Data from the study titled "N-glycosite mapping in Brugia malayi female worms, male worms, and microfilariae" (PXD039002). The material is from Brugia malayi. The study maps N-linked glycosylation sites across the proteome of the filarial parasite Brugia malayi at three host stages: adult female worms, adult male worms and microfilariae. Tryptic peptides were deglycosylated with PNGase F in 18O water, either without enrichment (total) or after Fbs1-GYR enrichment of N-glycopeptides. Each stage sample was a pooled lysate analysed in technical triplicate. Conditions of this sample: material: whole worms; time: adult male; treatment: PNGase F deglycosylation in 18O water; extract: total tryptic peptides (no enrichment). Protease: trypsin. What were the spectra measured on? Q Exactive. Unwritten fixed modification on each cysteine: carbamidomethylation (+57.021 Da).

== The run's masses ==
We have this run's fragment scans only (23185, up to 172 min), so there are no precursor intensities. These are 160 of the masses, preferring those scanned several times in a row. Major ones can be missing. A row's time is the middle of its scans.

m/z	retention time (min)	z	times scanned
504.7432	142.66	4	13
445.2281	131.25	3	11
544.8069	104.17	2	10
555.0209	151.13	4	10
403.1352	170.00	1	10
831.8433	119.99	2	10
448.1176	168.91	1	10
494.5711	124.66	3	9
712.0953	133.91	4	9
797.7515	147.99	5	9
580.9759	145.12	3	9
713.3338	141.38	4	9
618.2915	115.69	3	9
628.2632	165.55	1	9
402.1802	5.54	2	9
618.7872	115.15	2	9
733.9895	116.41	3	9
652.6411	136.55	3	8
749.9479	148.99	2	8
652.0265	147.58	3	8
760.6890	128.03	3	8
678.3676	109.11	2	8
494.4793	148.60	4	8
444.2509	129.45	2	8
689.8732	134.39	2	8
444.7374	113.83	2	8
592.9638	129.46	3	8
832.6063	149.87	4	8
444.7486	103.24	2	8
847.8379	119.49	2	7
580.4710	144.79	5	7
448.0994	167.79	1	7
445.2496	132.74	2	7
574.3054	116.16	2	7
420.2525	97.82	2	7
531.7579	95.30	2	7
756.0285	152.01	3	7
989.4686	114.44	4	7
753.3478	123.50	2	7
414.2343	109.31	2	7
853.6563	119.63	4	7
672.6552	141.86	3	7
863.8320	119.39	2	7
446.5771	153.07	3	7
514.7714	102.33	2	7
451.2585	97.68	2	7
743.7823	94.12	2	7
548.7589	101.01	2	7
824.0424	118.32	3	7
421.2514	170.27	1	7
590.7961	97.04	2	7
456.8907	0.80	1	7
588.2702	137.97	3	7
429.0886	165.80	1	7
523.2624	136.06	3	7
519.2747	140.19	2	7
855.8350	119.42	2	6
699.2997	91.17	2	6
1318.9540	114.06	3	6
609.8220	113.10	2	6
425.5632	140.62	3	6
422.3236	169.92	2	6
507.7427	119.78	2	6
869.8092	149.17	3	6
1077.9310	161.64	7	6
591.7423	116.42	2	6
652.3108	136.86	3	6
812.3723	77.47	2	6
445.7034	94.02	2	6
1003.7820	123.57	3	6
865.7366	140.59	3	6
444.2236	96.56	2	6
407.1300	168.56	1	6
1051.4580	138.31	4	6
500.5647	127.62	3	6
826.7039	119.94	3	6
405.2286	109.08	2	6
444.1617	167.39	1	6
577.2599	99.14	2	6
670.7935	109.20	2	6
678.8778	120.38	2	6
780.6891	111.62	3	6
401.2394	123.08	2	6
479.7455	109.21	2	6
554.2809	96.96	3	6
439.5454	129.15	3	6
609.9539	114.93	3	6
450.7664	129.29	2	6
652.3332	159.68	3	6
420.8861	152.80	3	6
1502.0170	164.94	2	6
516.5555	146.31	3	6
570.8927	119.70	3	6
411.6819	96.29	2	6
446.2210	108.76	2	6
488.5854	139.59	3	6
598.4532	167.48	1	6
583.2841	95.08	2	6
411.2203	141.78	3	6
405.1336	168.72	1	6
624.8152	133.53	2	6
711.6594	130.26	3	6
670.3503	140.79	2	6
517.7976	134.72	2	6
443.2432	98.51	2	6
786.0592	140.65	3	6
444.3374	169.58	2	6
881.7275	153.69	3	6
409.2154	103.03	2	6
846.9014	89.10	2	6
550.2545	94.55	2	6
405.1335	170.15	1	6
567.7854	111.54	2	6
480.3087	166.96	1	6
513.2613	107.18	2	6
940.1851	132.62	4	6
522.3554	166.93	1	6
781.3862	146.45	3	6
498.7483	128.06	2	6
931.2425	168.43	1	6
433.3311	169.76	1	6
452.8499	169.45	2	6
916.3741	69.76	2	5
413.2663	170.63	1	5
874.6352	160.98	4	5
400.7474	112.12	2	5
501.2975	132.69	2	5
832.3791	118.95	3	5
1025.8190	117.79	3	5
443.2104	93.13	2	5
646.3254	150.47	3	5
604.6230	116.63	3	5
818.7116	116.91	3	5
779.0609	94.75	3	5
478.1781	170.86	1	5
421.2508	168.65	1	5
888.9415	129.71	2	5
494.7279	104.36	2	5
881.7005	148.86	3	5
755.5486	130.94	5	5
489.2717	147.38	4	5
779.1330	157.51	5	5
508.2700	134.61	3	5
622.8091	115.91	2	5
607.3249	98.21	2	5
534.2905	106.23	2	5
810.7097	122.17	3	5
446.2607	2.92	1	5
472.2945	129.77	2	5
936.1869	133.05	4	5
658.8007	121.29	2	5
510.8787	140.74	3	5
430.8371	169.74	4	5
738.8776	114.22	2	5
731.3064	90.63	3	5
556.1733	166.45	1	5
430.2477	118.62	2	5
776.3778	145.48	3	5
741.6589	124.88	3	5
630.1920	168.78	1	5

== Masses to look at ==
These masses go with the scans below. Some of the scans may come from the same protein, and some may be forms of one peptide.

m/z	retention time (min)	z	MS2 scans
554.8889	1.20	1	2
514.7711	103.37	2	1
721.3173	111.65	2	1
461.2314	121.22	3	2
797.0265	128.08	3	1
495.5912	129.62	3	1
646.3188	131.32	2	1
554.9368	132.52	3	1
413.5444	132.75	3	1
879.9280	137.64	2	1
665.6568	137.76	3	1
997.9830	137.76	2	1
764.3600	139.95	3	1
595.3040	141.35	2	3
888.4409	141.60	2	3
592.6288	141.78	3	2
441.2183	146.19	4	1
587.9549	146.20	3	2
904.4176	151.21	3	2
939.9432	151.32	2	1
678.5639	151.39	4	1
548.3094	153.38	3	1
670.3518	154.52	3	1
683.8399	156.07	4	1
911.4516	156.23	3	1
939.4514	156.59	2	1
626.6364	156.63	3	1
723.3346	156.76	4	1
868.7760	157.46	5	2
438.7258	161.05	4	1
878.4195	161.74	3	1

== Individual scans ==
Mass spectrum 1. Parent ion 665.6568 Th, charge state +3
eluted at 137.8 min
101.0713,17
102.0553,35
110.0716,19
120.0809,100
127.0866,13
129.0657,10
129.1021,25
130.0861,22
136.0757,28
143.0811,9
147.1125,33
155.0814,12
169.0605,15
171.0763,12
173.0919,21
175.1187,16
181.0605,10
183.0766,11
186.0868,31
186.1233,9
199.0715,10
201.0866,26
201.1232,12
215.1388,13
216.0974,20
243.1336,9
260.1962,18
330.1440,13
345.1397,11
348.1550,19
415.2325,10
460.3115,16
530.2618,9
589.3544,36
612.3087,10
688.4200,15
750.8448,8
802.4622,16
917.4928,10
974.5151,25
Annotated peaks: 147.1125: y1 +K | 260.1962: y2 +I | 460.3115: y4 +SL | 589.3544: y5 +E | 688.4200: y6 +V | 802.4622: y7 +N | 917.4928: y8 +D | 974.5151: y9 +G | 201.0866: b2 +EA | 348.1550: b3 +F | 129.1021: y1-H2O | 130.0861: y1-NH3 | 183.0766: b2-H2O | 330.1440: b3-H2O | 530.2618: b5-H2O | 102.0553: a1 | 173.0919: a2 | 201.1232: int LS | 216.0974: int SQ | 345.1397: int SQE | 101.0713: imm(Q) | 120.0809: imm(F)
Top candidate: EAFLSQEDTGDNVESLIK (prob. 0.99)
Protein: BMA-SPC-1 (Bma-spc-1, A0A0H5S2L4)

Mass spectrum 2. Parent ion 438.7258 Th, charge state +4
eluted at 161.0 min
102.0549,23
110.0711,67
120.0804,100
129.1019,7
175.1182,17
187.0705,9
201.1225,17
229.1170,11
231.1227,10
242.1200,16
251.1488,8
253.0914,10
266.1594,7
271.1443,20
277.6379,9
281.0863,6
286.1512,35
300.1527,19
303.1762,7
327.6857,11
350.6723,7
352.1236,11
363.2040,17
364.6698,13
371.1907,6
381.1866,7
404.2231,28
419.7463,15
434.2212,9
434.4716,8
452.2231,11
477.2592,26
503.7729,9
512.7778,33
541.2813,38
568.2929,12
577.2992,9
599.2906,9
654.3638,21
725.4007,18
Annotated peaks: 175.1182: y1 +R | 303.1762: y2 +Q | 404.2231: y3 +T | 541.2813: y4 +H | 271.1443: y4 2+ | 654.3638: y5 +L | 327.6857: y5 2+ | 725.4007: y6 +A | 363.2040: y6 2+ | 419.7463: y7 2+ +L | 477.2592: y8 2+ +D | 512.7778: y9 2+ +A | 577.2992: y10 2+ +E | 434.2212: y11 3+ +F | 266.1594: b2 +KH | 381.1866: b3 +D | 452.2231: b4 +A | 599.2906: b5 +F | 300.1527: b5 2+ | 364.6698: b6 2+ +E | 286.1512: y2-NH3 | 503.7729: y9-H2O 2+ | 568.2929: y10-H2O 2+ | 434.4716: parent-NH3 4+ | 187.0705: int DA | 201.1225: int DL-CO | 229.1170: int DL | 251.1488: int LH | 253.0914: int HD | 371.1907: int ADLA | 102.0549: imm(E) | 110.0711: imm(H) | 120.0804: imm(F)
Top candidate: KHDAFEADLALHTQR (prob. 0.99)
Protein: BMA-SPC-1 (Bma-spc-1, A0A0H5S2L4)

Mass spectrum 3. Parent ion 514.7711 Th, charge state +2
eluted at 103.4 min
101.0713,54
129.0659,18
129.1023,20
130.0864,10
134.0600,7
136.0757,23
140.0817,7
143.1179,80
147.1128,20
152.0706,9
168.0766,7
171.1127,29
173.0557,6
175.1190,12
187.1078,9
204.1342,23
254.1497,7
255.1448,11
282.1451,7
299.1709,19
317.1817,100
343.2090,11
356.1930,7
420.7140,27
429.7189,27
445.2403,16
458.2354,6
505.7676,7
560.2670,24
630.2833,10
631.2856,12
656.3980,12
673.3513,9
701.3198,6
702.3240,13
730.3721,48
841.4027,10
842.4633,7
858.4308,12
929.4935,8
Annotated peaks: nothing assigned
Top candidate: no confident match

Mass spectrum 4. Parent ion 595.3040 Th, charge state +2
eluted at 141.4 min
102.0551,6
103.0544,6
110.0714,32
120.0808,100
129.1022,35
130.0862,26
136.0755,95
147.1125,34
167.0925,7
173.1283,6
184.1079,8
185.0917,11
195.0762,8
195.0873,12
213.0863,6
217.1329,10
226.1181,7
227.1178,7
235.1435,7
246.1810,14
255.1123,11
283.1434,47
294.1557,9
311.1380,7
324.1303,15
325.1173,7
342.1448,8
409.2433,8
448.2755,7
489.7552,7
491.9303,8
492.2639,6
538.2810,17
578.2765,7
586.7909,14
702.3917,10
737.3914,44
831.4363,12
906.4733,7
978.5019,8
Annotated peaks: 147.1125: y1 +K | 246.1810: y2 +V | 409.2433: y3 +Y | 702.3917: y6 +GHV | 831.4363: y7 +E | 978.5019: y8 +F | 489.7552: y8 2+ | 538.2810: y9 2+ +P | 129.1022: y1-H2O | 130.0862: y1-NH3 | 195.0762: b2-NH3 | 342.1448: b3-NH3 | 184.1079: a2 | 586.7909: parent-NH3 2+ | 167.0925: int GH-CO | 195.0873: int GH | 294.1557: int GHV | 324.1303: int EGH | 102.0551: imm(E) | 110.0714: imm(H) | 120.0808: imm(F) | 136.0755: imm(Y)
Top candidate: NPFEGHVYVK (prob. 0.99)
Protein: Bm2821 (Bm2821, A0A0H5S484)

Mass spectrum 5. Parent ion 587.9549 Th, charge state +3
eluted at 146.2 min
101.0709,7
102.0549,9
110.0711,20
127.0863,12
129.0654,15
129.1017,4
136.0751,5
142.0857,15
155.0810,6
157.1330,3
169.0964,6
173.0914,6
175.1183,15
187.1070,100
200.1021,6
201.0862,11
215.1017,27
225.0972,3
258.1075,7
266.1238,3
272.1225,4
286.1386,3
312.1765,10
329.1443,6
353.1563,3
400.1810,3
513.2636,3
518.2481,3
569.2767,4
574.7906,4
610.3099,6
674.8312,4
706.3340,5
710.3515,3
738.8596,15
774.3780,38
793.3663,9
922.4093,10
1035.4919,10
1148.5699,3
Annotated peaks: 175.1183: y1 +R | 312.1765: y2 +H | 569.2767: y4 +QE | 706.3340: y5 +H | 793.3663: y6 +S | 922.4093: y7 +E | 1035.4919: y8 +L | 518.2481: y8 2+ | 1148.5699: y9 +L | 574.7906: y9 2+ | 610.3099: y10 2+ +A | 674.8312: y11 2+ +E | 710.3515: y12 2+ +A | 738.8596: y13 2+ +G | 774.3780: y14 2+ +A | 215.1017: b2 +DV | 286.1386: b3 +A | 187.1070: a2 | 129.0654: int AG | 173.0914: int AE-CO | 200.1021: int AGA | 201.0862: int AE | 225.0972: int SH | 258.1075: int QE | 266.1238: int HQ | 272.1225: int AEA | 329.1443: int AGAE | 353.1563: int SHQ | 101.0709: imm(Q) | 102.0549: imm(E) | 110.0711: imm(H)
Top candidate: DVAGAEALLESHQEHR (prob. 0.99)
Protein: BMA-SPC-1 (Bma-spc-1, A0A0H5S2L4)

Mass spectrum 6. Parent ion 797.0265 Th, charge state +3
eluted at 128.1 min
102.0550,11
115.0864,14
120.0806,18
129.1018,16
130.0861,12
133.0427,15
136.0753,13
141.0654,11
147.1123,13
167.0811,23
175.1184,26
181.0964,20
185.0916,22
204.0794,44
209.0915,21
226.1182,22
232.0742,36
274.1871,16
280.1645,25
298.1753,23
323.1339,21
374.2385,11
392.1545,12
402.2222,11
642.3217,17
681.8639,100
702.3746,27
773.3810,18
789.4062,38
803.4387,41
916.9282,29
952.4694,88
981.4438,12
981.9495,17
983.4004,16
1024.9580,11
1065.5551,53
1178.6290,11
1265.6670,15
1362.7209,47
Annotated peaks: 147.1123: y1 +K | 374.2385: y4 +GAV | 803.4387: y8 | 402.2222: y8 2+ | 916.9282: y16 2+ | 981.4438: y17 2+ +E | 1024.9580: y18 2+ +S | 129.1018: y1-H2O | 130.0861: y1-NH3 | 209.0915: b2-H2O | 323.1339: b3-H2O | 983.4004: b8-H2O | 102.0550: a1 | 120.0806: imm(F) | 133.0427: imm(C(cam)) | 981.9495: y17 2+ M+1
Top candidate: EPNSECQRPQCAEPQGFGAVK (prob. 0.90)
Protein: Bm2821 (Bm2821, A0A0H5S484)
Probably mixed in: CAPSLIYSPTTEVR, 2+, precursor 797.40. Ions: 175.1184: y1 | 232.0742: b2 | 274.1871: y2 | 642.3217: b6 | 702.3746: y6 | 789.4062: y7 | 952.4694: y8 | 1065.5551: y9 | 1265.6670: y11 | 1362.7209: y12

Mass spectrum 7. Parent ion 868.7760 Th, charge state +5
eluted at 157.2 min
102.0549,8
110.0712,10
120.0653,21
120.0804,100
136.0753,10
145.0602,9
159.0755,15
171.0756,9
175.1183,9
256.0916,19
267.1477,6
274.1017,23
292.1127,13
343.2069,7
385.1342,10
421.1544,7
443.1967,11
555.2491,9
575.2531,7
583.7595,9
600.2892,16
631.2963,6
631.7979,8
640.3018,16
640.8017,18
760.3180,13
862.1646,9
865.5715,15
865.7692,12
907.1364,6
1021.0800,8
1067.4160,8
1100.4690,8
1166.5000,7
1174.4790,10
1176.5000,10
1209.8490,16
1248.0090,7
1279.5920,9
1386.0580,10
Annotated peaks: nothing assigned
Top candidate: not identified

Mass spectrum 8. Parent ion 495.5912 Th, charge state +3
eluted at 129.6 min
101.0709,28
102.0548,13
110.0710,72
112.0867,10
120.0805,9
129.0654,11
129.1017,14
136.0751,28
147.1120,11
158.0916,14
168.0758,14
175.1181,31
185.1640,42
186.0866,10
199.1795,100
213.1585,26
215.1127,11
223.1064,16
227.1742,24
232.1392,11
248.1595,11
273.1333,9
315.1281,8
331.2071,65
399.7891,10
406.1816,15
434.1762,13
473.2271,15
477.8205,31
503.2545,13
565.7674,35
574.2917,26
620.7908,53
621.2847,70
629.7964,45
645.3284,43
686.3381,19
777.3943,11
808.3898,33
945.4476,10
Annotated peaks: 175.1181: y1 +R | 232.1392: y2 +G | 331.2071: y3 +V | 503.2545: y5 +GD | 574.2917: y6 +A | 645.3284: y7 +A | 808.3898: y8 +Y | 945.4476: y9 +H | 473.2271: y9 2+ | 565.7674: y11 2+ +GQ | 629.7964: y12 2+ +Q | 686.3381: y13 2+ +I | 227.1742: b2 +LI | 158.0916: y1-NH3 | 215.1127: y2-NH3 | 620.7908: y12-H2O 2+ | 621.2847: y12-NH3 2+ | 199.1795: a2 | 129.0654: int AG | 186.0866: int QG | 315.1281: int AAGD | 101.0709: imm(Q) | 110.0710: imm(H) | 112.0867: imm(R-NH3) | 136.0751: imm(Y)
Top candidate: LIQGQHYAAGDVGR (prob. 0.99)
Protein: BMA-SPC-1 (Bma-spc-1, A0A0H5S2L4)

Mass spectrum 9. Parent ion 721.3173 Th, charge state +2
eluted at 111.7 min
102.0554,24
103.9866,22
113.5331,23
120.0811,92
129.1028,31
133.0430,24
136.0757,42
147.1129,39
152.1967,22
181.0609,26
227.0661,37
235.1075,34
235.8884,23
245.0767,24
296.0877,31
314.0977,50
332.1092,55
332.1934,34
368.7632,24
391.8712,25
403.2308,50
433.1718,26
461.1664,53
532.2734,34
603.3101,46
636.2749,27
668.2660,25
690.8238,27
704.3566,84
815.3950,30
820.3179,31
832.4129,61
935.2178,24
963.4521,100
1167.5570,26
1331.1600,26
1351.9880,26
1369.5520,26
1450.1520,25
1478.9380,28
Annotated peaks: 147.1129: y1 +K | 332.1934: y3 +GQ | 403.2308: y4 +A | 532.2734: y5 +E | 603.3101: y6 +A | 704.3566: y7 +T | 832.4129: y8 +Q | 963.4521: y9 +M | 245.0767: b2 +ED | 332.1092: b3 +S | 129.1028: y1-H2O | 815.3950: y8-NH3 | 227.0661: b2-H2O | 314.0977: b3-H2O | 461.1664: b4-H2O | 102.0554: a1 | 235.1075: int SF | 120.0811: imm(F)
Top candidate: EDSFMQTAEAGQK (prob. 0.99)
Protein: BMA-SPC-1 (Bma-spc-1, A0A0H5S2L4)

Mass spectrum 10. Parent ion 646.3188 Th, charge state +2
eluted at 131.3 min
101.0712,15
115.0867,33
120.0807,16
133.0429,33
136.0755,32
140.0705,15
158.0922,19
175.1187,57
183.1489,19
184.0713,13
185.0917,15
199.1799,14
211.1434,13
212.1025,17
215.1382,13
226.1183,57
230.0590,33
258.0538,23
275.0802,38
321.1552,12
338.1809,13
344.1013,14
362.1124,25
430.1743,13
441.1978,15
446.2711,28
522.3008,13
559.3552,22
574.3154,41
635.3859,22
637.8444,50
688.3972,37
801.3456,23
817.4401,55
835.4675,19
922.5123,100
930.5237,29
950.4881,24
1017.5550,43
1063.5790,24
Annotated peaks: 175.1187: y1 +R | 446.2711: y4 +SAL | 559.3552: y5 +I | 688.3972: y6 +E | 817.4401: y7 +E | 930.5237: y8 +L | 1017.5550: y9 +S | 275.0802: b2 +CN | 362.1124: b3 +S | 158.0922: y1-NH3 | 258.0538: b2-NH3 | 344.1013: b3-H2O | 133.0429: a1
Top candidate: CNSLEEISALR (prob. 0.99)
Protein: BMA-SPC-1 (Bma-spc-1, A0A0H5S2L4)
Probably mixed in: QTLDAEIAIYR, 2+, precursor 646.85. Ions: 338.1809: y2 | 522.3008: y4 | 635.3859: y5 | 835.4675: y7 | 950.4881: y8 | 1063.5790: y9

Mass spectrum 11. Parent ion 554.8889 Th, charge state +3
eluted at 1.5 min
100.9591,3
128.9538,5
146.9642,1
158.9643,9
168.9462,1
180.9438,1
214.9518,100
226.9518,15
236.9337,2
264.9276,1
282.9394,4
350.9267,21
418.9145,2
Annotated peaks: nothing assigned
Top candidate: no confident match

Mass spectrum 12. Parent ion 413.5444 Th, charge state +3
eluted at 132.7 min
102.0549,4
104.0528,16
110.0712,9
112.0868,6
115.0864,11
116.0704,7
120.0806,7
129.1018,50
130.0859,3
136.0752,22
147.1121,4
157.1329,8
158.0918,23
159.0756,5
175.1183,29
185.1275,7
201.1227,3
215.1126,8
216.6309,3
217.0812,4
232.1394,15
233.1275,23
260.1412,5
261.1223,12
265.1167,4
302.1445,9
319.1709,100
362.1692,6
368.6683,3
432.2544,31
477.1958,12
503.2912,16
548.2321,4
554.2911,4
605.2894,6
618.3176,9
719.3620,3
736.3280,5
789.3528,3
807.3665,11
Annotated peaks: 175.1183: y1 +R | 232.1394: y2 +G | 319.1709: y3 +S | 432.2544: y4 +I | 216.6309: y4 2+ | 503.2912: y5 +A | 618.3176: y6 +D | 719.3620: y7 +T | 554.2911: y10 2+ +KPY | 260.1412: b2 +MK | 736.3280: b6 | 368.6683: b6 2+ | 807.3665: b7 +A | 158.0918: y1-NH3 | 215.1126: y2-NH3 | 302.1445: y3-NH3 | 789.3528: b7-H2O | 157.1329: int AI-CO | 185.1275: int AI | 201.1227: int IS | 217.0812: int TD | 233.1275: int PY-CO | 261.1223: int PY | 265.1167: int YT | 362.1692: int PYT | 477.1958: int PYTD | 548.2321: int PYTDA | 104.0528: imm(M) | 112.0868: imm(R-NH3) | 136.0752: imm(Y)
Top candidate: MKPYTDAISGR (prob. 0.99)
Protein: BMA-SPC-1 (Bma-spc-1, A0A0H5S2L4)

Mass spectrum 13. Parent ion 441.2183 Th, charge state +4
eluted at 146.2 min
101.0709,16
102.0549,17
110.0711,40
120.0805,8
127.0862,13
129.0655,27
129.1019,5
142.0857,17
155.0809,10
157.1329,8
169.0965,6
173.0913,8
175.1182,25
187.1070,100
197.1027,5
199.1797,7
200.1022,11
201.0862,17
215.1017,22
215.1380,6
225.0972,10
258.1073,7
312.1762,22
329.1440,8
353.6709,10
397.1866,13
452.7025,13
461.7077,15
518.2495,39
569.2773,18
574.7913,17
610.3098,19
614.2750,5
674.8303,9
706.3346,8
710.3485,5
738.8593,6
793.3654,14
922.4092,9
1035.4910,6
Same neutral mass as scan 5, at another charge and at about the same time. Recurring here: scan 5's y7, y8, y8 2+, y9 2+, y10 2+, y11 2+, y12 2+ and y13 2+.
Annotated peaks: 175.1182: y1 +R | 312.1762: y2 +H | 569.2773: y4 +QE | 706.3346: y5 +H | 353.6709: y5 2+ | 793.3654: y6 +S | 397.1866: y6 2+ | 922.4092: y7 +E | 461.7077: y7 2+ | 1035.4910: y8 +L | 518.2495: y8 2+ | 574.7913: y9 2+ +L | 610.3098: y10 2+ +A | 674.8303: y11 2+ +E | 710.3485: y12 2+ +A | 738.8593: y13 2+ +G | 215.1017: b2 +DV | 614.2750: b7 | 452.7025: y7-H2O 2+ | 187.1070: a2 | 129.0655: int AG | 173.0913: int AE-CO | 197.1027: int SH-CO | 200.1022: int AGA | 201.0862: int AE | 225.0972: int SH | 258.1073: int QE | 329.1440: int AGAE | 101.0709: imm(Q) | 102.0549: imm(E) | 110.0711: imm(H)
Top candidate: DVAGAEALLESHQEHR (prob. 0.99)
Protein: BMA-SPC-1 (Bma-spc-1, A0A0H5S2L4)

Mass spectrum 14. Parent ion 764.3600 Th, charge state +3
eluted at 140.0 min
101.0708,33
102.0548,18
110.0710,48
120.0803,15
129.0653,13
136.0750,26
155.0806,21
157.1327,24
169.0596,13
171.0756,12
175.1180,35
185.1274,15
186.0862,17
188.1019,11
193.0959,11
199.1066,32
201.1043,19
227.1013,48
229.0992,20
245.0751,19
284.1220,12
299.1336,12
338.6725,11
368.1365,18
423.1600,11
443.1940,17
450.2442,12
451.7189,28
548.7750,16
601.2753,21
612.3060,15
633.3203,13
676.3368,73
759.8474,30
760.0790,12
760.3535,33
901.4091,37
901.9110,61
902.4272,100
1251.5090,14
Annotated peaks: 175.1180: y1 +R | 450.2442: y3 +FQ | 676.3368: y5 +PE | 338.6725: y5 2+ | 902.4272: y7 +PE | 451.7189: y7 2+ | 185.1274: b2 +AL | 633.3203: b6 | 157.1327: a2 | 443.1940: int PMVD | 101.0708: imm(Q) | 102.0548: imm(E) | 120.0803: imm(F) | 136.0750: imm(Y)
Top candidate: ALGYDLPMVDEGQPEPEFQR (prob. 0.90)
Protein: BMA-SPC-1 (Bma-spc-1, A0A0H5S2L4)

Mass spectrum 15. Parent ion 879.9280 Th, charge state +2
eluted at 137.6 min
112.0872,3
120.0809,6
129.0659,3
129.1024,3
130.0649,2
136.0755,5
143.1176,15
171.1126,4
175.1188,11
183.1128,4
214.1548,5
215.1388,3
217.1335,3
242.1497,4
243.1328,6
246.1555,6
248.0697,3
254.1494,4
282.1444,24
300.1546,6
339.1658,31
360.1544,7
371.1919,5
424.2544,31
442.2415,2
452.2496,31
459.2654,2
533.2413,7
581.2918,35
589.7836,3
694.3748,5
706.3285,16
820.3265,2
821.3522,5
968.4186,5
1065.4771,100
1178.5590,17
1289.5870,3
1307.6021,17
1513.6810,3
Annotated peaks: 175.1188: y1 +R | 246.1555: y2 +A | 459.2654: y4 +NV | 706.3285: y6 +SC | 821.3522: y7 +D | 968.4186: y8 +F | 1065.4771: y9 +P | 533.2413: y9 2+ | 1178.5590: y10 +L | 589.7836: y10 2+ | 1307.6021: y11 +E | 282.1444: b3 +[Gln->pyro-Glu]-QVA | 339.1658: b4 +G | 452.2496: b5 +I | 581.2918: b6 +E | 694.3748: b7 +L | 442.2415: y4-NH3 | 1289.5870: y11-H2O | 183.1128: a2 | 254.1494: a3 | 424.2544: a5 | 129.0659: int AG | 143.1176: int VA-CO | 171.1126: int VA | 215.1388: int IE-CO | 242.1497: int AGI | 243.1328: int IE | 248.0697: int SC | 300.1546: int GIE | 360.1544: int PFD | 371.1919: int AGIE | 112.0872: imm(R-NH3) | 120.0809: imm(F)
Top candidate: [Gln->pyro-Glu]-QVAGIELPFDSCNVAR (prob. 0.99)
Protein: Bm2821 (Bm2821, A0A0H5S484)

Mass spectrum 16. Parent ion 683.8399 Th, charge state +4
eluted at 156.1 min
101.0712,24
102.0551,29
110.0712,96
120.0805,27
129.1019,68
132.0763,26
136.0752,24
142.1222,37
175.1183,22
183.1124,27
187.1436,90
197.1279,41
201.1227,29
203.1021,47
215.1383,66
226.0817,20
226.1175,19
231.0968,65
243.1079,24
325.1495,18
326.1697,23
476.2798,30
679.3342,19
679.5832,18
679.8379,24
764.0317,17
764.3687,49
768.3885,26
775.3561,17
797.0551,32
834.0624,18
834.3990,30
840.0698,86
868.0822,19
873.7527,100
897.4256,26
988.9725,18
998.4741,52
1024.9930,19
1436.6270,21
Annotated peaks: 175.1183: y1 +R | 476.2798: y4 +TIS | 768.3885: y6 +YE | 897.4256: y7 +E | 998.4741: y8 +T | 1436.6270: y12 | 775.3561: y13 2+ +I | 988.9725: y17 2+ | 764.0317: y20 3+ +NQA | 797.0551: y21 3+ +V | 840.0698: y22 3+ +E | 873.7527: y23 3+ +T | 215.1383: b2 +IT | 197.1279: b2-H2O | 326.1697: b3-H2O | 187.1436: a2 | 679.3342: parent-H2O 4+ | 679.5832: parent-NH3 4+ | 183.1124: int IS-H2O | 201.1227: int IS | 203.1021: int TE-CO | 231.0968: int TE | 243.1079: int NQ | 101.0712: imm(Q) | 102.0551: imm(E) | 110.0712: imm(H) | 136.0752: imm(Y) | 679.8379: parent-NH3 4+ M+1
Top candidate: ITEVNQAADKLIDEGHTEYETISR (prob. 0.99)
Protein: BMA-SPC-1 (Bma-spc-1, A0A0H5S2L4)

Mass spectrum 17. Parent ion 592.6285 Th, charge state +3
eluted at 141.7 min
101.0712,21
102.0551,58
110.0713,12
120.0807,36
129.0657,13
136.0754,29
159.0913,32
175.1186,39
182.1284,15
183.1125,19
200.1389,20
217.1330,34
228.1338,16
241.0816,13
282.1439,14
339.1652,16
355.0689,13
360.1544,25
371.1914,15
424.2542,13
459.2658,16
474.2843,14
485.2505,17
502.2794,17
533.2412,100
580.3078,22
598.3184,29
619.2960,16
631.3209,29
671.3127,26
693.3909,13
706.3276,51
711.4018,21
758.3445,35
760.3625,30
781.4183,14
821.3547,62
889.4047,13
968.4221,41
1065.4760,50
Compared with scan 15, this peptide measures about 17.02 Da heavier. Shared peaks include scan 15's y1, y4, y6, y7, y8, y9 and y9 2+. Shifted by that mass: that scan's b6 to 598.3184, b7 to 711.4018.
Annotated peaks: 175.1186: y1 +R | 459.2658: y4 +NVA | 619.2960: y5 +C | 706.3276: y6 +S | 821.3547: y7 +D | 968.4221: y8 +F | 1065.4760: y9 +P | 533.2412: y9 2+ | 228.1338: b2 +QV | 598.3184: b6 | 711.4018: b7 +L | 282.1439: b3-NH3 | 339.1652: b4-NH3 | 580.3078: b6-H2O | 693.3909: b7-H2O | 101.0712: a1 | 200.1389: a2 | 129.0657: int AG | 360.1544: int PFD | 371.1914: int AGIE | 102.0551: imm(E) | 120.0807: imm(F)
Top candidate: QVAGIELPFDSCNVAR (prob. 0.99)
Protein: Bm2821 (Bm2821, A0A0H5S484)

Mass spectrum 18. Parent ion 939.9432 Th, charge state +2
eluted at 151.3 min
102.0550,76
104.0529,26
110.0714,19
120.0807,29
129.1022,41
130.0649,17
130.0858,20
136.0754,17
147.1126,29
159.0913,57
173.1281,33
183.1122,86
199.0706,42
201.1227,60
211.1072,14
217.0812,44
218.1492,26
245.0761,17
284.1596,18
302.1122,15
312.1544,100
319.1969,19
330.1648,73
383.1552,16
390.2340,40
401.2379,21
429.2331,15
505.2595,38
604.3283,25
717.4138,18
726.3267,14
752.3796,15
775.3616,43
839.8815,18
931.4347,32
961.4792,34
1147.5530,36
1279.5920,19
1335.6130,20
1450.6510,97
Annotated peaks: 147.1126: y1 +K | 218.1492: y2 +A | 319.1969: y3 +T | 390.2340: y4 +A | 505.2595: y5 +D | 604.3283: y6 +V | 717.4138: y7 +L | 961.4792: y9 +DE | 1147.5530: y10 +W | 1335.6130: y12 +GM | 1450.6510: y13 +N[Deamidated] | 775.3616: y14 2+ +V | 839.8815: y15 2+ +E | 201.1227: b2 +LS | 330.1648: b3 +E | 429.2331: b4 +V | 129.1022: y1-H2O | 130.0858: y1-NH3 | 183.1122: b2-H2O | 312.1544: b3-H2O | 173.1281: a2 | 401.2379: a4 | 931.4347: parent-NH3 2+ | 199.0706: int SE-H2O | 217.0812: int SE | 245.0761: int DE | 302.1122: int WD | 102.0550: imm(E) | 104.0529: imm(M) | 159.0913: imm(W)
Top candidate: LSEVN[Deamidated]GMWDELVDATAK (prob. 0.98)
Protein: BMA-SPC-1 (Bma-spc-1, A0A0H5S2L4)

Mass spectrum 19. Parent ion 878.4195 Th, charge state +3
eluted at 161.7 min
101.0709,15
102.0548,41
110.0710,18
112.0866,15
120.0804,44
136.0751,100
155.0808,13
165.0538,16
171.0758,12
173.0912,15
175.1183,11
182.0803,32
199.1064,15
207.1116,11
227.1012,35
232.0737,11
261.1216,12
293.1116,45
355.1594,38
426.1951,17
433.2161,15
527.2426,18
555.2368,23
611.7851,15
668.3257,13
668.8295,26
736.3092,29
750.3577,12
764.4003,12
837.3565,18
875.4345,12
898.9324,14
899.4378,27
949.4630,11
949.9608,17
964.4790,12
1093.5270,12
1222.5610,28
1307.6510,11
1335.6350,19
Annotated peaks: 182.0803: y1 +Y | 736.3092: y6 | 837.3565: y7 +T | 433.2161: b3 +EFR | 964.4790: b8 | 1093.5270: b9 +E | 1222.5610: b10 +E | 611.7851: b10 2+ | 1335.6350: b11 +L | 668.3257: b11 2+ | 898.9324: b15 2+ | 949.4630: b16 2+ +T | 293.1116: y2-H2O | 875.4345: b7-H2O | 102.0548: a1 | 1307.6510: a11 | 155.0808: int TA-H2O | 173.0912: int TA | 199.1064: int TP | 227.1012: int PE | 261.1216: int PY | 355.1594: int PEQ | 426.1951: int PEQA | 555.2368: int PEQAE | 101.0709: imm(Q) | 112.0866: imm(R-NH3) | 120.0804: imm(F) | 136.0751: imm(Y) | 899.4378: b15 2+ M+1 | 949.9608: b16 2+ M+1
Top candidate: EFRPYVTAEELYANLTPEQAEY (prob. 0.90)
Protein: BMA-SPC-1 (Bma-spc-1, A0A0H5S2L4)

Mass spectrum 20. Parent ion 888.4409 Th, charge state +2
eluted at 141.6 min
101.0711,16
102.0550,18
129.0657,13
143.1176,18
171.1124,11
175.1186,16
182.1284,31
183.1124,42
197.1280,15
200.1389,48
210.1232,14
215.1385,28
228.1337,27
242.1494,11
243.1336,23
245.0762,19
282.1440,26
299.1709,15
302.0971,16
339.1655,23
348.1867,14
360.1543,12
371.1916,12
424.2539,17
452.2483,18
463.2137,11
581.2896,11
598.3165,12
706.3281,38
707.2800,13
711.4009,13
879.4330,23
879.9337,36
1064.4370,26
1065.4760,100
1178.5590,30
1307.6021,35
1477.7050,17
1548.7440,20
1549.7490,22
Same neutral mass as scan 17, in a different charge state and at about the same time. Shared peaks include scan 17's b2, b6, b7, y1, y6 and y9.
Annotated peaks: 175.1186: y1 +R | 706.3281: y6 | 1065.4760: y9 +PFD | 1178.5590: y10 +L | 1307.6021: y11 +E | 1477.7050: y13 +GI | 1548.7440: y14 +A | 228.1337: b2 +QV | 299.1709: b3 +A | 598.3165: b6 +GIE | 711.4009: b7 +L | 210.1232: b2-H2O | 282.1440: b3-NH3 | 339.1655: b4-NH3 | 452.2483: b5-NH3 | 581.2896: b6-NH3 | 101.0711: a1 | 200.1389: a2 | 879.4330: parent-H2O 2+ | 879.9337: parent-NH3 2+ | 129.0657: int AG | 143.1176: int VA-CO | 171.1124: int VA | 242.1494: int AGI | 360.1543: int PFD | 371.1916: int AGIE | 102.0550: imm(E) | 1549.7490: y14 M+1
Top candidate: QVAGIELPFDSCNVAR (prob. 0.90)
Protein: Bm2821 (Bm2821, A0A0H5S484)
Probably mixed in: EIADDLSDEQLEAAVDEIDEDGSGK, 3+, precursor 888.39. Ions: 243.1336: b2 | 348.1867: y4 | 463.2137: y5 | 707.2800: y7 | 1064.4370: y10

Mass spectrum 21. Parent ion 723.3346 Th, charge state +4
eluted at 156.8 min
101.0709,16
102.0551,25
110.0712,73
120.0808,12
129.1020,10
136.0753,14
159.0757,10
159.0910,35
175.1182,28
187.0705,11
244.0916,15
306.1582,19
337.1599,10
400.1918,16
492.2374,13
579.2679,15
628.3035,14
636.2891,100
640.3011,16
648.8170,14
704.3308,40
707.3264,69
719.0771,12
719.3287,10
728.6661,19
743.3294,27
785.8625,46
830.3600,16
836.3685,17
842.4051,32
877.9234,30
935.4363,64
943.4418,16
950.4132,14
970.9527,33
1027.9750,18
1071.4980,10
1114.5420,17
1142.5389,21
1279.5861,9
Annotated peaks: 175.1182: y1 +R | 306.1582: y2 +M | 492.2374: y3 +W | 579.2679: y4 +S | 636.2891: y5 +G | 707.3264: y6 +A | 836.3685: y7 +E | 950.4132: y8 +N | 400.1918: b3 +RQD | 628.3035: b5 +LD | 743.3294: b6 +D | 830.3600: b7 +S | 943.4418: b8 +L | 1071.4980: b9 +Q | 1142.5389: b10 +A | 1279.5861: b11 +H | 640.3011: b11 2+ | 704.3308: b12 2+ +Q | 785.8625: b13 2+ +Y | 842.4051: b14 2+ +L | 877.9234: b15 2+ +A | 935.4363: b16 2+ +D | 970.9527: b17 2+ +A | 1027.9750: b18 2+ +N | 728.6661: b19 3+ +E | 1114.5420: a10 | 719.0771: parent-NH3 4+ | 159.0757: int AD-CO | 187.0705: int AD | 244.0916: int QD | 337.1599: int QAH | 101.0709: imm(Q) | 102.0551: imm(E) | 110.0712: imm(H) | 136.0753: imm(Y) | 159.0910: imm(W) | 719.3287: parent-NH3 4+ M+1
Top candidate: RQDLDDSLQAHQYLADANEAGSWMR (prob. 0.99)
Protein: BMA-SPC-1 (Bma-spc-1, A0A0H5S2L4)

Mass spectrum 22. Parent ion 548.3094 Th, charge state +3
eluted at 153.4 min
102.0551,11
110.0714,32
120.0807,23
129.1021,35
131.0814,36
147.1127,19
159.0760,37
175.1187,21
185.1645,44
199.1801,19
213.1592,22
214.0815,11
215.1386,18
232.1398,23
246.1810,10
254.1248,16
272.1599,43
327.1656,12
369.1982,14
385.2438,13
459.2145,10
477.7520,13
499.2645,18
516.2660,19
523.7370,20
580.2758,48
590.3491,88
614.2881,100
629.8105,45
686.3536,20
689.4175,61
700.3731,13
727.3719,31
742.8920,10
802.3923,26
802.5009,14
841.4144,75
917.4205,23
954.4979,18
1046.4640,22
Annotated peaks: 147.1127: y1 +K | 246.1810: y2 +V | 590.3491: y6 | 689.4175: y7 +V | 802.5009: y8 +L | 499.2645: b4 | 614.2881: b5 +D | 727.3719: b6 +I | 841.4144: b7 +N | 954.4979: b8 +L | 477.7520: b8 2+ | 129.1021: y1-H2O | 215.1386: y4-NH3 2+ | 254.1248: b2-NH3 | 185.1645: int LV-CO | 213.1592: int LV
Top candidate: NRLDDINLVGSSLVK (prob. 0.99)
Protein: BMA-SPC-1 (Bma-spc-1, A0A0H5S2L4)

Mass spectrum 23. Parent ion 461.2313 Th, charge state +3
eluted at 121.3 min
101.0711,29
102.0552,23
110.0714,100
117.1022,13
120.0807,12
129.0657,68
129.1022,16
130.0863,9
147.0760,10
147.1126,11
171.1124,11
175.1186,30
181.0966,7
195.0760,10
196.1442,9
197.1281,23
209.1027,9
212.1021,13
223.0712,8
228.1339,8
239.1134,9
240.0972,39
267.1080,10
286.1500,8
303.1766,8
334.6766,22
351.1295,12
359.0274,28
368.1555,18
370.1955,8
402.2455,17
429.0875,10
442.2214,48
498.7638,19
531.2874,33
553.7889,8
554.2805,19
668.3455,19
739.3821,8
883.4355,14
Annotated peaks: 175.1186: y1 +R | 303.1766: y2 +Q | 402.2455: y3 +V | 531.2874: y4 +E | 668.3455: y5 +H | 334.6766: y5 2+ | 739.3821: y6 +A | 370.1955: y6 2+ | 883.4355: y8 +GS | 442.2214: y8 2+ | 498.7638: y9 2+ +L | 286.1500: y2-NH3 | 553.7889: y10-H2O 2+ | 554.2805: y10-NH3 2+ | 240.0972: b2-H2O | 368.1555: b3-H2O | 102.0552: a1 | 171.1124: int LG | 209.1027: int AH | 228.1339: int VQ | 239.1134: int HE-CO | 267.1080: int HE | 101.0711: imm(Q) | 110.0714: imm(H)
Top candidate: EQQLGSAHEVQR (prob. 0.99)
Protein: BMA-SPC-1 (Bma-spc-1, A0A0H5S2L4)

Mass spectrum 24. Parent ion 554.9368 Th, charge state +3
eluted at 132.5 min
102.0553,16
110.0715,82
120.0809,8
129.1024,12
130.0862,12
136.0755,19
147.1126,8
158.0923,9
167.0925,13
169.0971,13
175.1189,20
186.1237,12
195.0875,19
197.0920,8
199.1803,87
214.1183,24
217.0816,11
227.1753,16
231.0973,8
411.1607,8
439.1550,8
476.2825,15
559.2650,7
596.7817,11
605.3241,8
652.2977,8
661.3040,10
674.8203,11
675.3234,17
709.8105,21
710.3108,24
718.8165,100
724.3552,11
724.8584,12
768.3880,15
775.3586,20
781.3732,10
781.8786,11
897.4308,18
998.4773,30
Against scan 16, this peptide measures about 1069.54 Da lighter. Recurring here: that scan's y1, y4, y6, y7, y8 and y13 2+.
Annotated peaks: 175.1189: y1 +R | 476.2825: y4 +TIS | 605.3241: y5 +E | 768.3880: y6 +Y | 897.4308: y7 +E | 998.4773: y8 +T | 596.7817: y10 2+ +GH | 661.3040: y11 2+ +E | 718.8165: y12 2+ +D | 775.3586: y13 2+ +I | 227.1753: b2 +LI | 158.0923: y1-NH3 | 559.2650: y9-H2O 2+ | 652.2977: y11-H2O 2+ | 709.8105: y12-H2O 2+ | 710.3108: y12-NH3 2+ | 199.1803: a2 | 167.0925: int GH-CO | 195.0875: int GH | 231.0973: int TE | 439.1550: int DEGH | 102.0553: imm(E) | 110.0715: imm(H) | 136.0755: imm(Y)
Top candidate: LIDEGHTEYETISR (prob. 0.99)
Protein: BMA-SPC-1 (Bma-spc-1, A0A0H5S2L4)

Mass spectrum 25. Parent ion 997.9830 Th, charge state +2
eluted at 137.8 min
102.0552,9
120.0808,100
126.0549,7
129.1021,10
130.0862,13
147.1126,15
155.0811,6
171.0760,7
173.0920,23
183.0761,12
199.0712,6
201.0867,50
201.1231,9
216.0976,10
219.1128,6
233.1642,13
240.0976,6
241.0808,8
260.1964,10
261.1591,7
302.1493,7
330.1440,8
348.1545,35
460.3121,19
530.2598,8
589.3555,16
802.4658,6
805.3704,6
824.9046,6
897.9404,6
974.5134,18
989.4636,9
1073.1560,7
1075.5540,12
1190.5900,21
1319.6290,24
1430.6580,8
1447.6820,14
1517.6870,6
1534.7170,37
The same neutral mass as scan 1, in a different charge state and at about the same time. The peaks in common include that scan's b2, b3, y1, y2, y4, y5, y7 and y9.
Annotated peaks: 147.1126: y1 +K | 260.1964: y2 +I | 460.3121: y4 +SL | 589.3555: y5 +E | 802.4658: y7 +NV | 974.5134: y9 +GD | 1075.5540: y10 +T | 1190.5900: y11 +D | 1319.6290: y12 +E | 1447.6820: y13 +Q | 1534.7170: y14 +S | 897.9404: y16 2+ +FL | 201.0867: b2 +EA | 348.1545: b3 +F | 805.3704: b7 | 129.1021: y1-H2O | 130.0862: y1-NH3 | 1430.6580: y13-NH3 | 1517.6870: y14-NH3 | 183.0761: b2-H2O | 330.1440: b3-H2O | 530.2598: b5-H2O | 102.0552: a1 | 173.0920: a2 | 989.4636: parent-NH3 2+ | 201.1231: int LS | 216.0976: int SQ | 219.1128: int AF | 233.1642: int FL-CO | 261.1591: int FL | 120.0808: imm(F)
Top candidate: EAFLSQEDTGDNVESLIK (prob. 0.99)
Protein: BMA-SPC-1 (Bma-spc-1, A0A0H5S2L4)

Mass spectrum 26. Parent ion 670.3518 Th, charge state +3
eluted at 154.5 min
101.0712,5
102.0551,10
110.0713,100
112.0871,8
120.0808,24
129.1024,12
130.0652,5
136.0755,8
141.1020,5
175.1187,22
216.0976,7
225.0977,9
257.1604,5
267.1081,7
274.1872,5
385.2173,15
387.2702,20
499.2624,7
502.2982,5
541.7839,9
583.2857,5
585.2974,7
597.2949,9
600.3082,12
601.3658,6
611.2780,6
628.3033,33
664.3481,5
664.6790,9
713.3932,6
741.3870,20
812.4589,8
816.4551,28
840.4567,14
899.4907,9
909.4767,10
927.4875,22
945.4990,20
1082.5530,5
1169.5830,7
Annotated peaks: 175.1187: y1 +R | 274.1872: y2 +V | 387.2702: y3 +L | 502.2982: y4 +D | 601.3658: y5 +V | 816.4551: y7 +SQ | 945.4990: y8 +E | 1082.5530: y9 +H | 541.7839: y9 2+ | 1169.5830: y10 +S | 585.2974: y10 2+ | 385.2173: b3 +RLD | 499.2624: b4 +N | 628.3033: b5 +E | 741.3870: b6 +L | 840.4567: b7 +V | 927.4875: b8 +S | 597.2949: b10 2+ +HE | 257.1604: y2-NH3 | 611.2780: b5-NH3 | 909.4767: b8-H2O | 600.3082: a5 | 713.3932: a6 | 812.4589: a7 | 899.4907: a8 | 664.3481: parent-H2O 3+ | 664.6790: parent-NH3 3+ | 216.0976: int SQ | 225.0977: int SH | 267.1081: int HE | 101.0712: imm(Q) | 102.0551: imm(E) | 110.0713: imm(H) | 112.0871: imm(R-NH3)
Top candidate: RLDNELVSHESQVDLVR (prob. 0.99)
Protein: BMA-SPC-1 (Bma-spc-1, A0A0H5S2L4)

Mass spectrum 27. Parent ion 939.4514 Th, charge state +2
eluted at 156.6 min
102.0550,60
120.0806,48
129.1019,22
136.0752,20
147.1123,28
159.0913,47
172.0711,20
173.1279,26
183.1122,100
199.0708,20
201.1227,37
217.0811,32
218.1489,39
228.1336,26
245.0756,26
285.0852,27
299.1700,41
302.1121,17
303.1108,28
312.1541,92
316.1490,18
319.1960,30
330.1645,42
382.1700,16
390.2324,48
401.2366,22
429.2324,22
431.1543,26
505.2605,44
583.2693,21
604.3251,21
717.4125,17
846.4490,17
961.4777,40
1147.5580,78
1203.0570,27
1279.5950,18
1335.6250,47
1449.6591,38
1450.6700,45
Compared with scan 18, this peptide measures about 0.98 Da lighter. Recurring here: that scan's y3, y4, y5, y6, y7, y9, y10 and y12. Moved by the same mass: scan 18's y13 to 1449.6591.
Annotated peaks: 147.1123: y1 +K | 218.1489: y2 +A | 319.1960: y3 +T | 390.2324: y4 +A | 505.2605: y5 +D | 604.3251: y6 +V | 717.4125: y7 +L | 846.4490: y8 +E | 961.4777: y9 +D | 1147.5580: y10 +W | 1335.6250: y12 +GM | 1449.6591: y13 +N | 201.1227: b2 +LS | 330.1645: b3 +E | 429.2324: b4 +V | 129.1019: y1-H2O | 183.1122: b2-H2O | 312.1541: b3-H2O | 583.2693: b6-NH3 | 173.1279: a2 | 401.2366: a4 | 172.0711: int NG | 199.0708: int SE-H2O | 217.0811: int SE | 245.0756: int DE | 302.1121: int WD | 303.1108: int NGM | 316.1490: int SEV | 431.1543: int WDE | 102.0550: imm(E) | 159.0913: imm(W) | 1450.6700: y13 M+1
Top candidate: LSEVNGMWDELVDATAK (prob. 0.99)
Protein: BMA-SPC-1 (Bma-spc-1, A0A0H5S2L4)

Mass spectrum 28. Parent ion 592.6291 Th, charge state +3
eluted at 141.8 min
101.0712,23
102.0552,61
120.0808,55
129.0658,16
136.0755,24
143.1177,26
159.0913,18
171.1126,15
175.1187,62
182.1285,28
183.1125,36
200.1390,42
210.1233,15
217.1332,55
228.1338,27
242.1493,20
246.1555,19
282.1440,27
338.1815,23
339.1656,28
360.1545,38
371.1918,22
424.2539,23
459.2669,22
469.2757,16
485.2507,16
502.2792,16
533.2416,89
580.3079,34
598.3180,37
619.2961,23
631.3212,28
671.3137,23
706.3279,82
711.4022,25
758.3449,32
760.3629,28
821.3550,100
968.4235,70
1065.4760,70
Same neutral mass as scan 20, in a different charge state and at about the same time. Shared peaks include that scan's b2, b6, b7, y1, y6 and y9.
Annotated peaks: 175.1187: y1 +R | 246.1555: y2 +A | 459.2669: y4 +NV | 619.2961: y5 +C | 706.3279: y6 +S | 821.3550: y7 +D | 968.4235: y8 +F | 1065.4760: y9 +P | 533.2416: y9 2+ | 228.1338: b2 +QV | 469.2757: b5 +AGI | 598.3180: b6 +E | 711.4022: b7 +L | 210.1233: b2-H2O | 282.1440: b3-NH3 | 338.1815: b4-H2O | 339.1656: b4-NH3 | 580.3079: b6-H2O | 101.0712: a1 | 200.1390: a2 | 129.0658: int AG | 143.1177: int VA-CO | 171.1126: int VA | 242.1493: int AGI | 360.1545: int PFD | 371.1918: int AGIE | 102.0552: imm(E) | 120.0808: imm(F)
Top candidate: QVAGIELPFDSCNVAR (prob. 0.99)
Protein: Bm2821 (Bm2821, A0A0H5S484)

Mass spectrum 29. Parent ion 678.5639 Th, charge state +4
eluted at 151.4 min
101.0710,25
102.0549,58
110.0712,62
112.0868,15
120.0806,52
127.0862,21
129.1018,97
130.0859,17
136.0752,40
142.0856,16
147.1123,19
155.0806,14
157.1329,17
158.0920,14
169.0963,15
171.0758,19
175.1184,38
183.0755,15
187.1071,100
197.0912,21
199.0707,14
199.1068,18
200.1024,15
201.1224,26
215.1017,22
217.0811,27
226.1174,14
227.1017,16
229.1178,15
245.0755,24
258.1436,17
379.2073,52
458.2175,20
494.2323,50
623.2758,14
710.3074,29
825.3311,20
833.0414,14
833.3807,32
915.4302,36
Annotated peaks: 175.1184: y1 +R | 379.2073: y3 +FG | 494.2323: y4 +D | 623.2758: y5 +E | 710.3074: y6 +S | 825.3311: y7 +D | 833.0414: y21 3+ | 215.1017: b2 +DV | 158.0920: y1-NH3 | 197.0912: b2-H2O | 187.1071: a2 | 102.0549: imm(E) | 112.0868: imm(R-NH3) | 120.0806: imm(F) | 833.3807: y21 3+ M+1
Top candidate: DVDETKDWIVEKDEALDSEDFGR (prob. 0.90)
Protein: BMA-SPC-1 (Bma-spc-1, A0A0H5S2L4)

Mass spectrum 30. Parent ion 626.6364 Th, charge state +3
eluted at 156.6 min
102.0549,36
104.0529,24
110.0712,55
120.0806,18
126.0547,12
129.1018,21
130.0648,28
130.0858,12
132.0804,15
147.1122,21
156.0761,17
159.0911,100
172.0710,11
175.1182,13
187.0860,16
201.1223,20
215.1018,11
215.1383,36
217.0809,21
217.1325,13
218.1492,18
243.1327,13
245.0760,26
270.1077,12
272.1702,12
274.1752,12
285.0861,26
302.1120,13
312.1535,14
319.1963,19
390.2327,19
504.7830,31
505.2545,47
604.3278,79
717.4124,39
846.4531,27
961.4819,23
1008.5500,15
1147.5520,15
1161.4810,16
Same neutral mass as scan 27, at another charge and at about the same time. Shared peaks include that scan's y3, y4, y5, y6, y7, y8, y9 and y10.
Annotated peaks: 147.1122: y1 +K | 218.1492: y2 +A | 319.1963: y3 +T | 390.2327: y4 +A | 505.2545: y5 +D | 604.3278: y6 +V | 717.4124: y7 +L | 846.4531: y8 +E | 961.4819: y9 +D | 1147.5520: y10 +W | 201.1223: b2 +LS | 1161.4810: b10 | 129.1018: y1-H2O | 130.0858: y1-NH3 | 312.1535: b3-H2O | 172.0710: int NG | 215.1018: int VD | 215.1383: int EL-CO | 217.0809: int SE | 243.1327: int EL | 245.0760: int DE | 302.1120: int WD | 102.0549: imm(E) | 104.0529: imm(M) | 159.0911: imm(W)
Top candidate: LSEVNGMWDELVDATAK (prob. 0.99)
Protein: BMA-SPC-1 (Bma-spc-1, A0A0H5S2L4)

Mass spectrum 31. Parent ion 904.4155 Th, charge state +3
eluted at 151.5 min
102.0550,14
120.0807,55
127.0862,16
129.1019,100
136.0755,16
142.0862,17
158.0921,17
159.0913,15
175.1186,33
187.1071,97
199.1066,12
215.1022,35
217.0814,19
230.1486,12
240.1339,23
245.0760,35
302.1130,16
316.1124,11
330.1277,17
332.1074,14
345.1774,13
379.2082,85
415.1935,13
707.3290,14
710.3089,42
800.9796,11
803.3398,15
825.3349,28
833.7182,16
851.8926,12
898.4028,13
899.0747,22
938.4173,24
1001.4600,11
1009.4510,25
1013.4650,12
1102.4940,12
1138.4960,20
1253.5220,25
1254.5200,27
The same neutral mass as scan 29, in a different charge state and at about the same time. Shared peaks include that scan's b2, y1, y3, y6 and y7.
Annotated peaks: 175.1186: y1 +R | 379.2082: y3 +FG | 710.3089: y6 +SED | 825.3349: y7 +D | 938.4173: y8 +L | 1009.4510: y9 +A | 1138.4960: y10 +E | 1253.5220: y11 +D | 215.1022: b2 +DV | 330.1277: b3 +D | 803.3398: b7 | 1102.4940: b9 +WI | 851.8926: b14 2+ | 1001.4600: b17 2+ +ALD | 158.0921: y1-NH3 | 187.1071: a2 | 898.4028: parent-H2O 3+ | 217.0814: int SE | 230.1486: int TK | 245.0760: int DE | 302.1130: int DW | 316.1124: int DEA | 332.1074: int DSE | 345.1774: int TKD | 415.1935: int DWI | 102.0550: imm(E) | 120.0807: imm(F) | 159.0913: imm(W) | 1254.5200: y11 M+1
Top candidate: DVDETKDWIVEKDEALDSEDFGR (prob. 0.99)
Protein: BMA-SPC-1 (Bma-spc-1, A0A0H5S2L4)

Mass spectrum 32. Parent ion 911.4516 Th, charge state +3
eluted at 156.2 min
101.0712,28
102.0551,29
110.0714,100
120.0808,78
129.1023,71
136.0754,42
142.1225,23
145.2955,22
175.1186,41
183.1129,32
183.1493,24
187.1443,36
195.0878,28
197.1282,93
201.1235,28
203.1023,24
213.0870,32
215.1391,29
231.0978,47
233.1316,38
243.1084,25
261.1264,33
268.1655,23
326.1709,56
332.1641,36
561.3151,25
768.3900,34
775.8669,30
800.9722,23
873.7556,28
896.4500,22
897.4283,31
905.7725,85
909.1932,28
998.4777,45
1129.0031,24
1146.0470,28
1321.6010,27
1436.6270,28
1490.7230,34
Same neutral mass as scan 16, at another charge and at about the same time. Recurring here: scan 16's b2, y1, y6, y7, y8, y12 and y23 3+.
Annotated peaks: 175.1186: y1 +R | 768.3900: y6 | 897.4283: y7 +E | 998.4777: y8 +T | 1321.6010: y11 +EGH | 1436.6270: y12 +D | 873.7556: y23 3+ | 215.1391: b2 +IT | 197.1282: b2-H2O | 326.1709: b3-H2O | 187.1443: a2 | 905.7725: parent-NH3 3+ | 183.1129: int IS-H2O | 195.0878: int GH | 201.1235: int IS | 203.1023: int TE-CO | 213.0870: int TE-H2O | 231.0978: int TE | 243.1084: int NQ | 101.0712: imm(Q) | 102.0551: imm(E) | 110.0714: imm(H) | 136.0754: imm(Y)
Top candidate: ITEVNQAADKLIDEGHTEYETISR (prob. 0.90)
Protein: BMA-SPC-1 (Bma-spc-1, A0A0H5S2L4)

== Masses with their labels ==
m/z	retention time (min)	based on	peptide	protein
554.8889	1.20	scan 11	unknown	-
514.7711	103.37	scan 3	unknown	-
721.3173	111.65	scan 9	EDSFMQTAEAGQK	Bma-spc-1
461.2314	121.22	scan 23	EQQLGSAHEVQR	Bma-spc-1
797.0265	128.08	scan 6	EPNSECQRPQCAEPQGFGAVK	Bm2821 (A0A0H5S484)
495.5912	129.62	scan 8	LIQGQHYAAGDVGR	Bma-spc-1
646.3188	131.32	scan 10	CNSLEEISALR	Bma-spc-1
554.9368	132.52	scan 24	LIDEGHTEYETISR	Bma-spc-1
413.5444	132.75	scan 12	MKPYTDAISGR	Bma-spc-1
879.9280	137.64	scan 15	[Gln->pyro-Glu]-QVAGIELPFDSCNVAR	Bm2821 (A0A0H5S484)
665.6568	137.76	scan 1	EAFLSQEDTGDNVESLIK	Bma-spc-1
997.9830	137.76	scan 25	EAFLSQEDTGDNVESLIK	Bma-spc-1
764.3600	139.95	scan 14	ALGYDLPMVDEGQPEPEFQR	Bma-spc-1
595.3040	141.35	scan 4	NPFEGHVYVK	Bm2821 (A0A0H5S484)
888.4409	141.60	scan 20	QVAGIELPFDSCNVAR	Bm2821 (A0A0H5S484)
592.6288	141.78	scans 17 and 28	QVAGIELPFDSCNVAR	Bm2821 (A0A0H5S484)
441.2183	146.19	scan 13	DVAGAEALLESHQEHR	Bma-spc-1
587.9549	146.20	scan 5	DVAGAEALLESHQEHR	Bma-spc-1
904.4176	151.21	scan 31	DVDETKDWIVEKDEALDSEDFGR	Bma-spc-1
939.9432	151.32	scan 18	LSEVN[Deamidated]GMWDELVDATAK	Bma-spc-1
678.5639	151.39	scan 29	DVDETKDWIVEKDEALDSEDFGR	Bma-spc-1
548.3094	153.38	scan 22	NRLDDINLVGSSLVK	Bma-spc-1
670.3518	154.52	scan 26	RLDNELVSHESQVDLVR	Bma-spc-1
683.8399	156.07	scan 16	ITEVNQAADKLIDEGHTEYETISR	Bma-spc-1
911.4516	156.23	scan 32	ITEVNQAADKLIDEGHTEYETISR	Bma-spc-1
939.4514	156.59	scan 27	LSEVNGMWDELVDATAK	Bma-spc-1
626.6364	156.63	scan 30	LSEVNGMWDELVDATAK	Bma-spc-1
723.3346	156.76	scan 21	RQDLDDSLQAHQYLADANEAGSWMR	Bma-spc-1
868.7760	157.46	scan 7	unknown	-
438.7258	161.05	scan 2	KHDAFEADLALHTQR	Bma-spc-1
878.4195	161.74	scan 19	EFRPYVTAEELYANLTPEQAEY	Bma-spc-1

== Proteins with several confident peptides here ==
- Scans 1, 2, 5, 8, 9, 10, 12, 13, 14, 16, 18, 19, 21, 22, 23, 24, 25, 26, 27, 29, 30, 31 and 32: 17 peptides of BMA-SPC-1 (Bma-spc-1, A0A0H5S2L4). These scans cover residues 222-245, 409-424, 431-443, 550-563, 643-657, 670-686, 900-924, 1186-1197, 1201-1223, 1425-1442, 1765-1781, 1868-1882, 2077-2087, 2305-2324, 2370-2391 and 2396-2406 of its 2424 residues.
- Scans 4, 6, 15, 17, 20 and 28: 3 peptides of Bm2821 (Bm2821, A0A0H5S484). These scans cover residues 45-54, 70-85 and 259-279 of its 391 residues.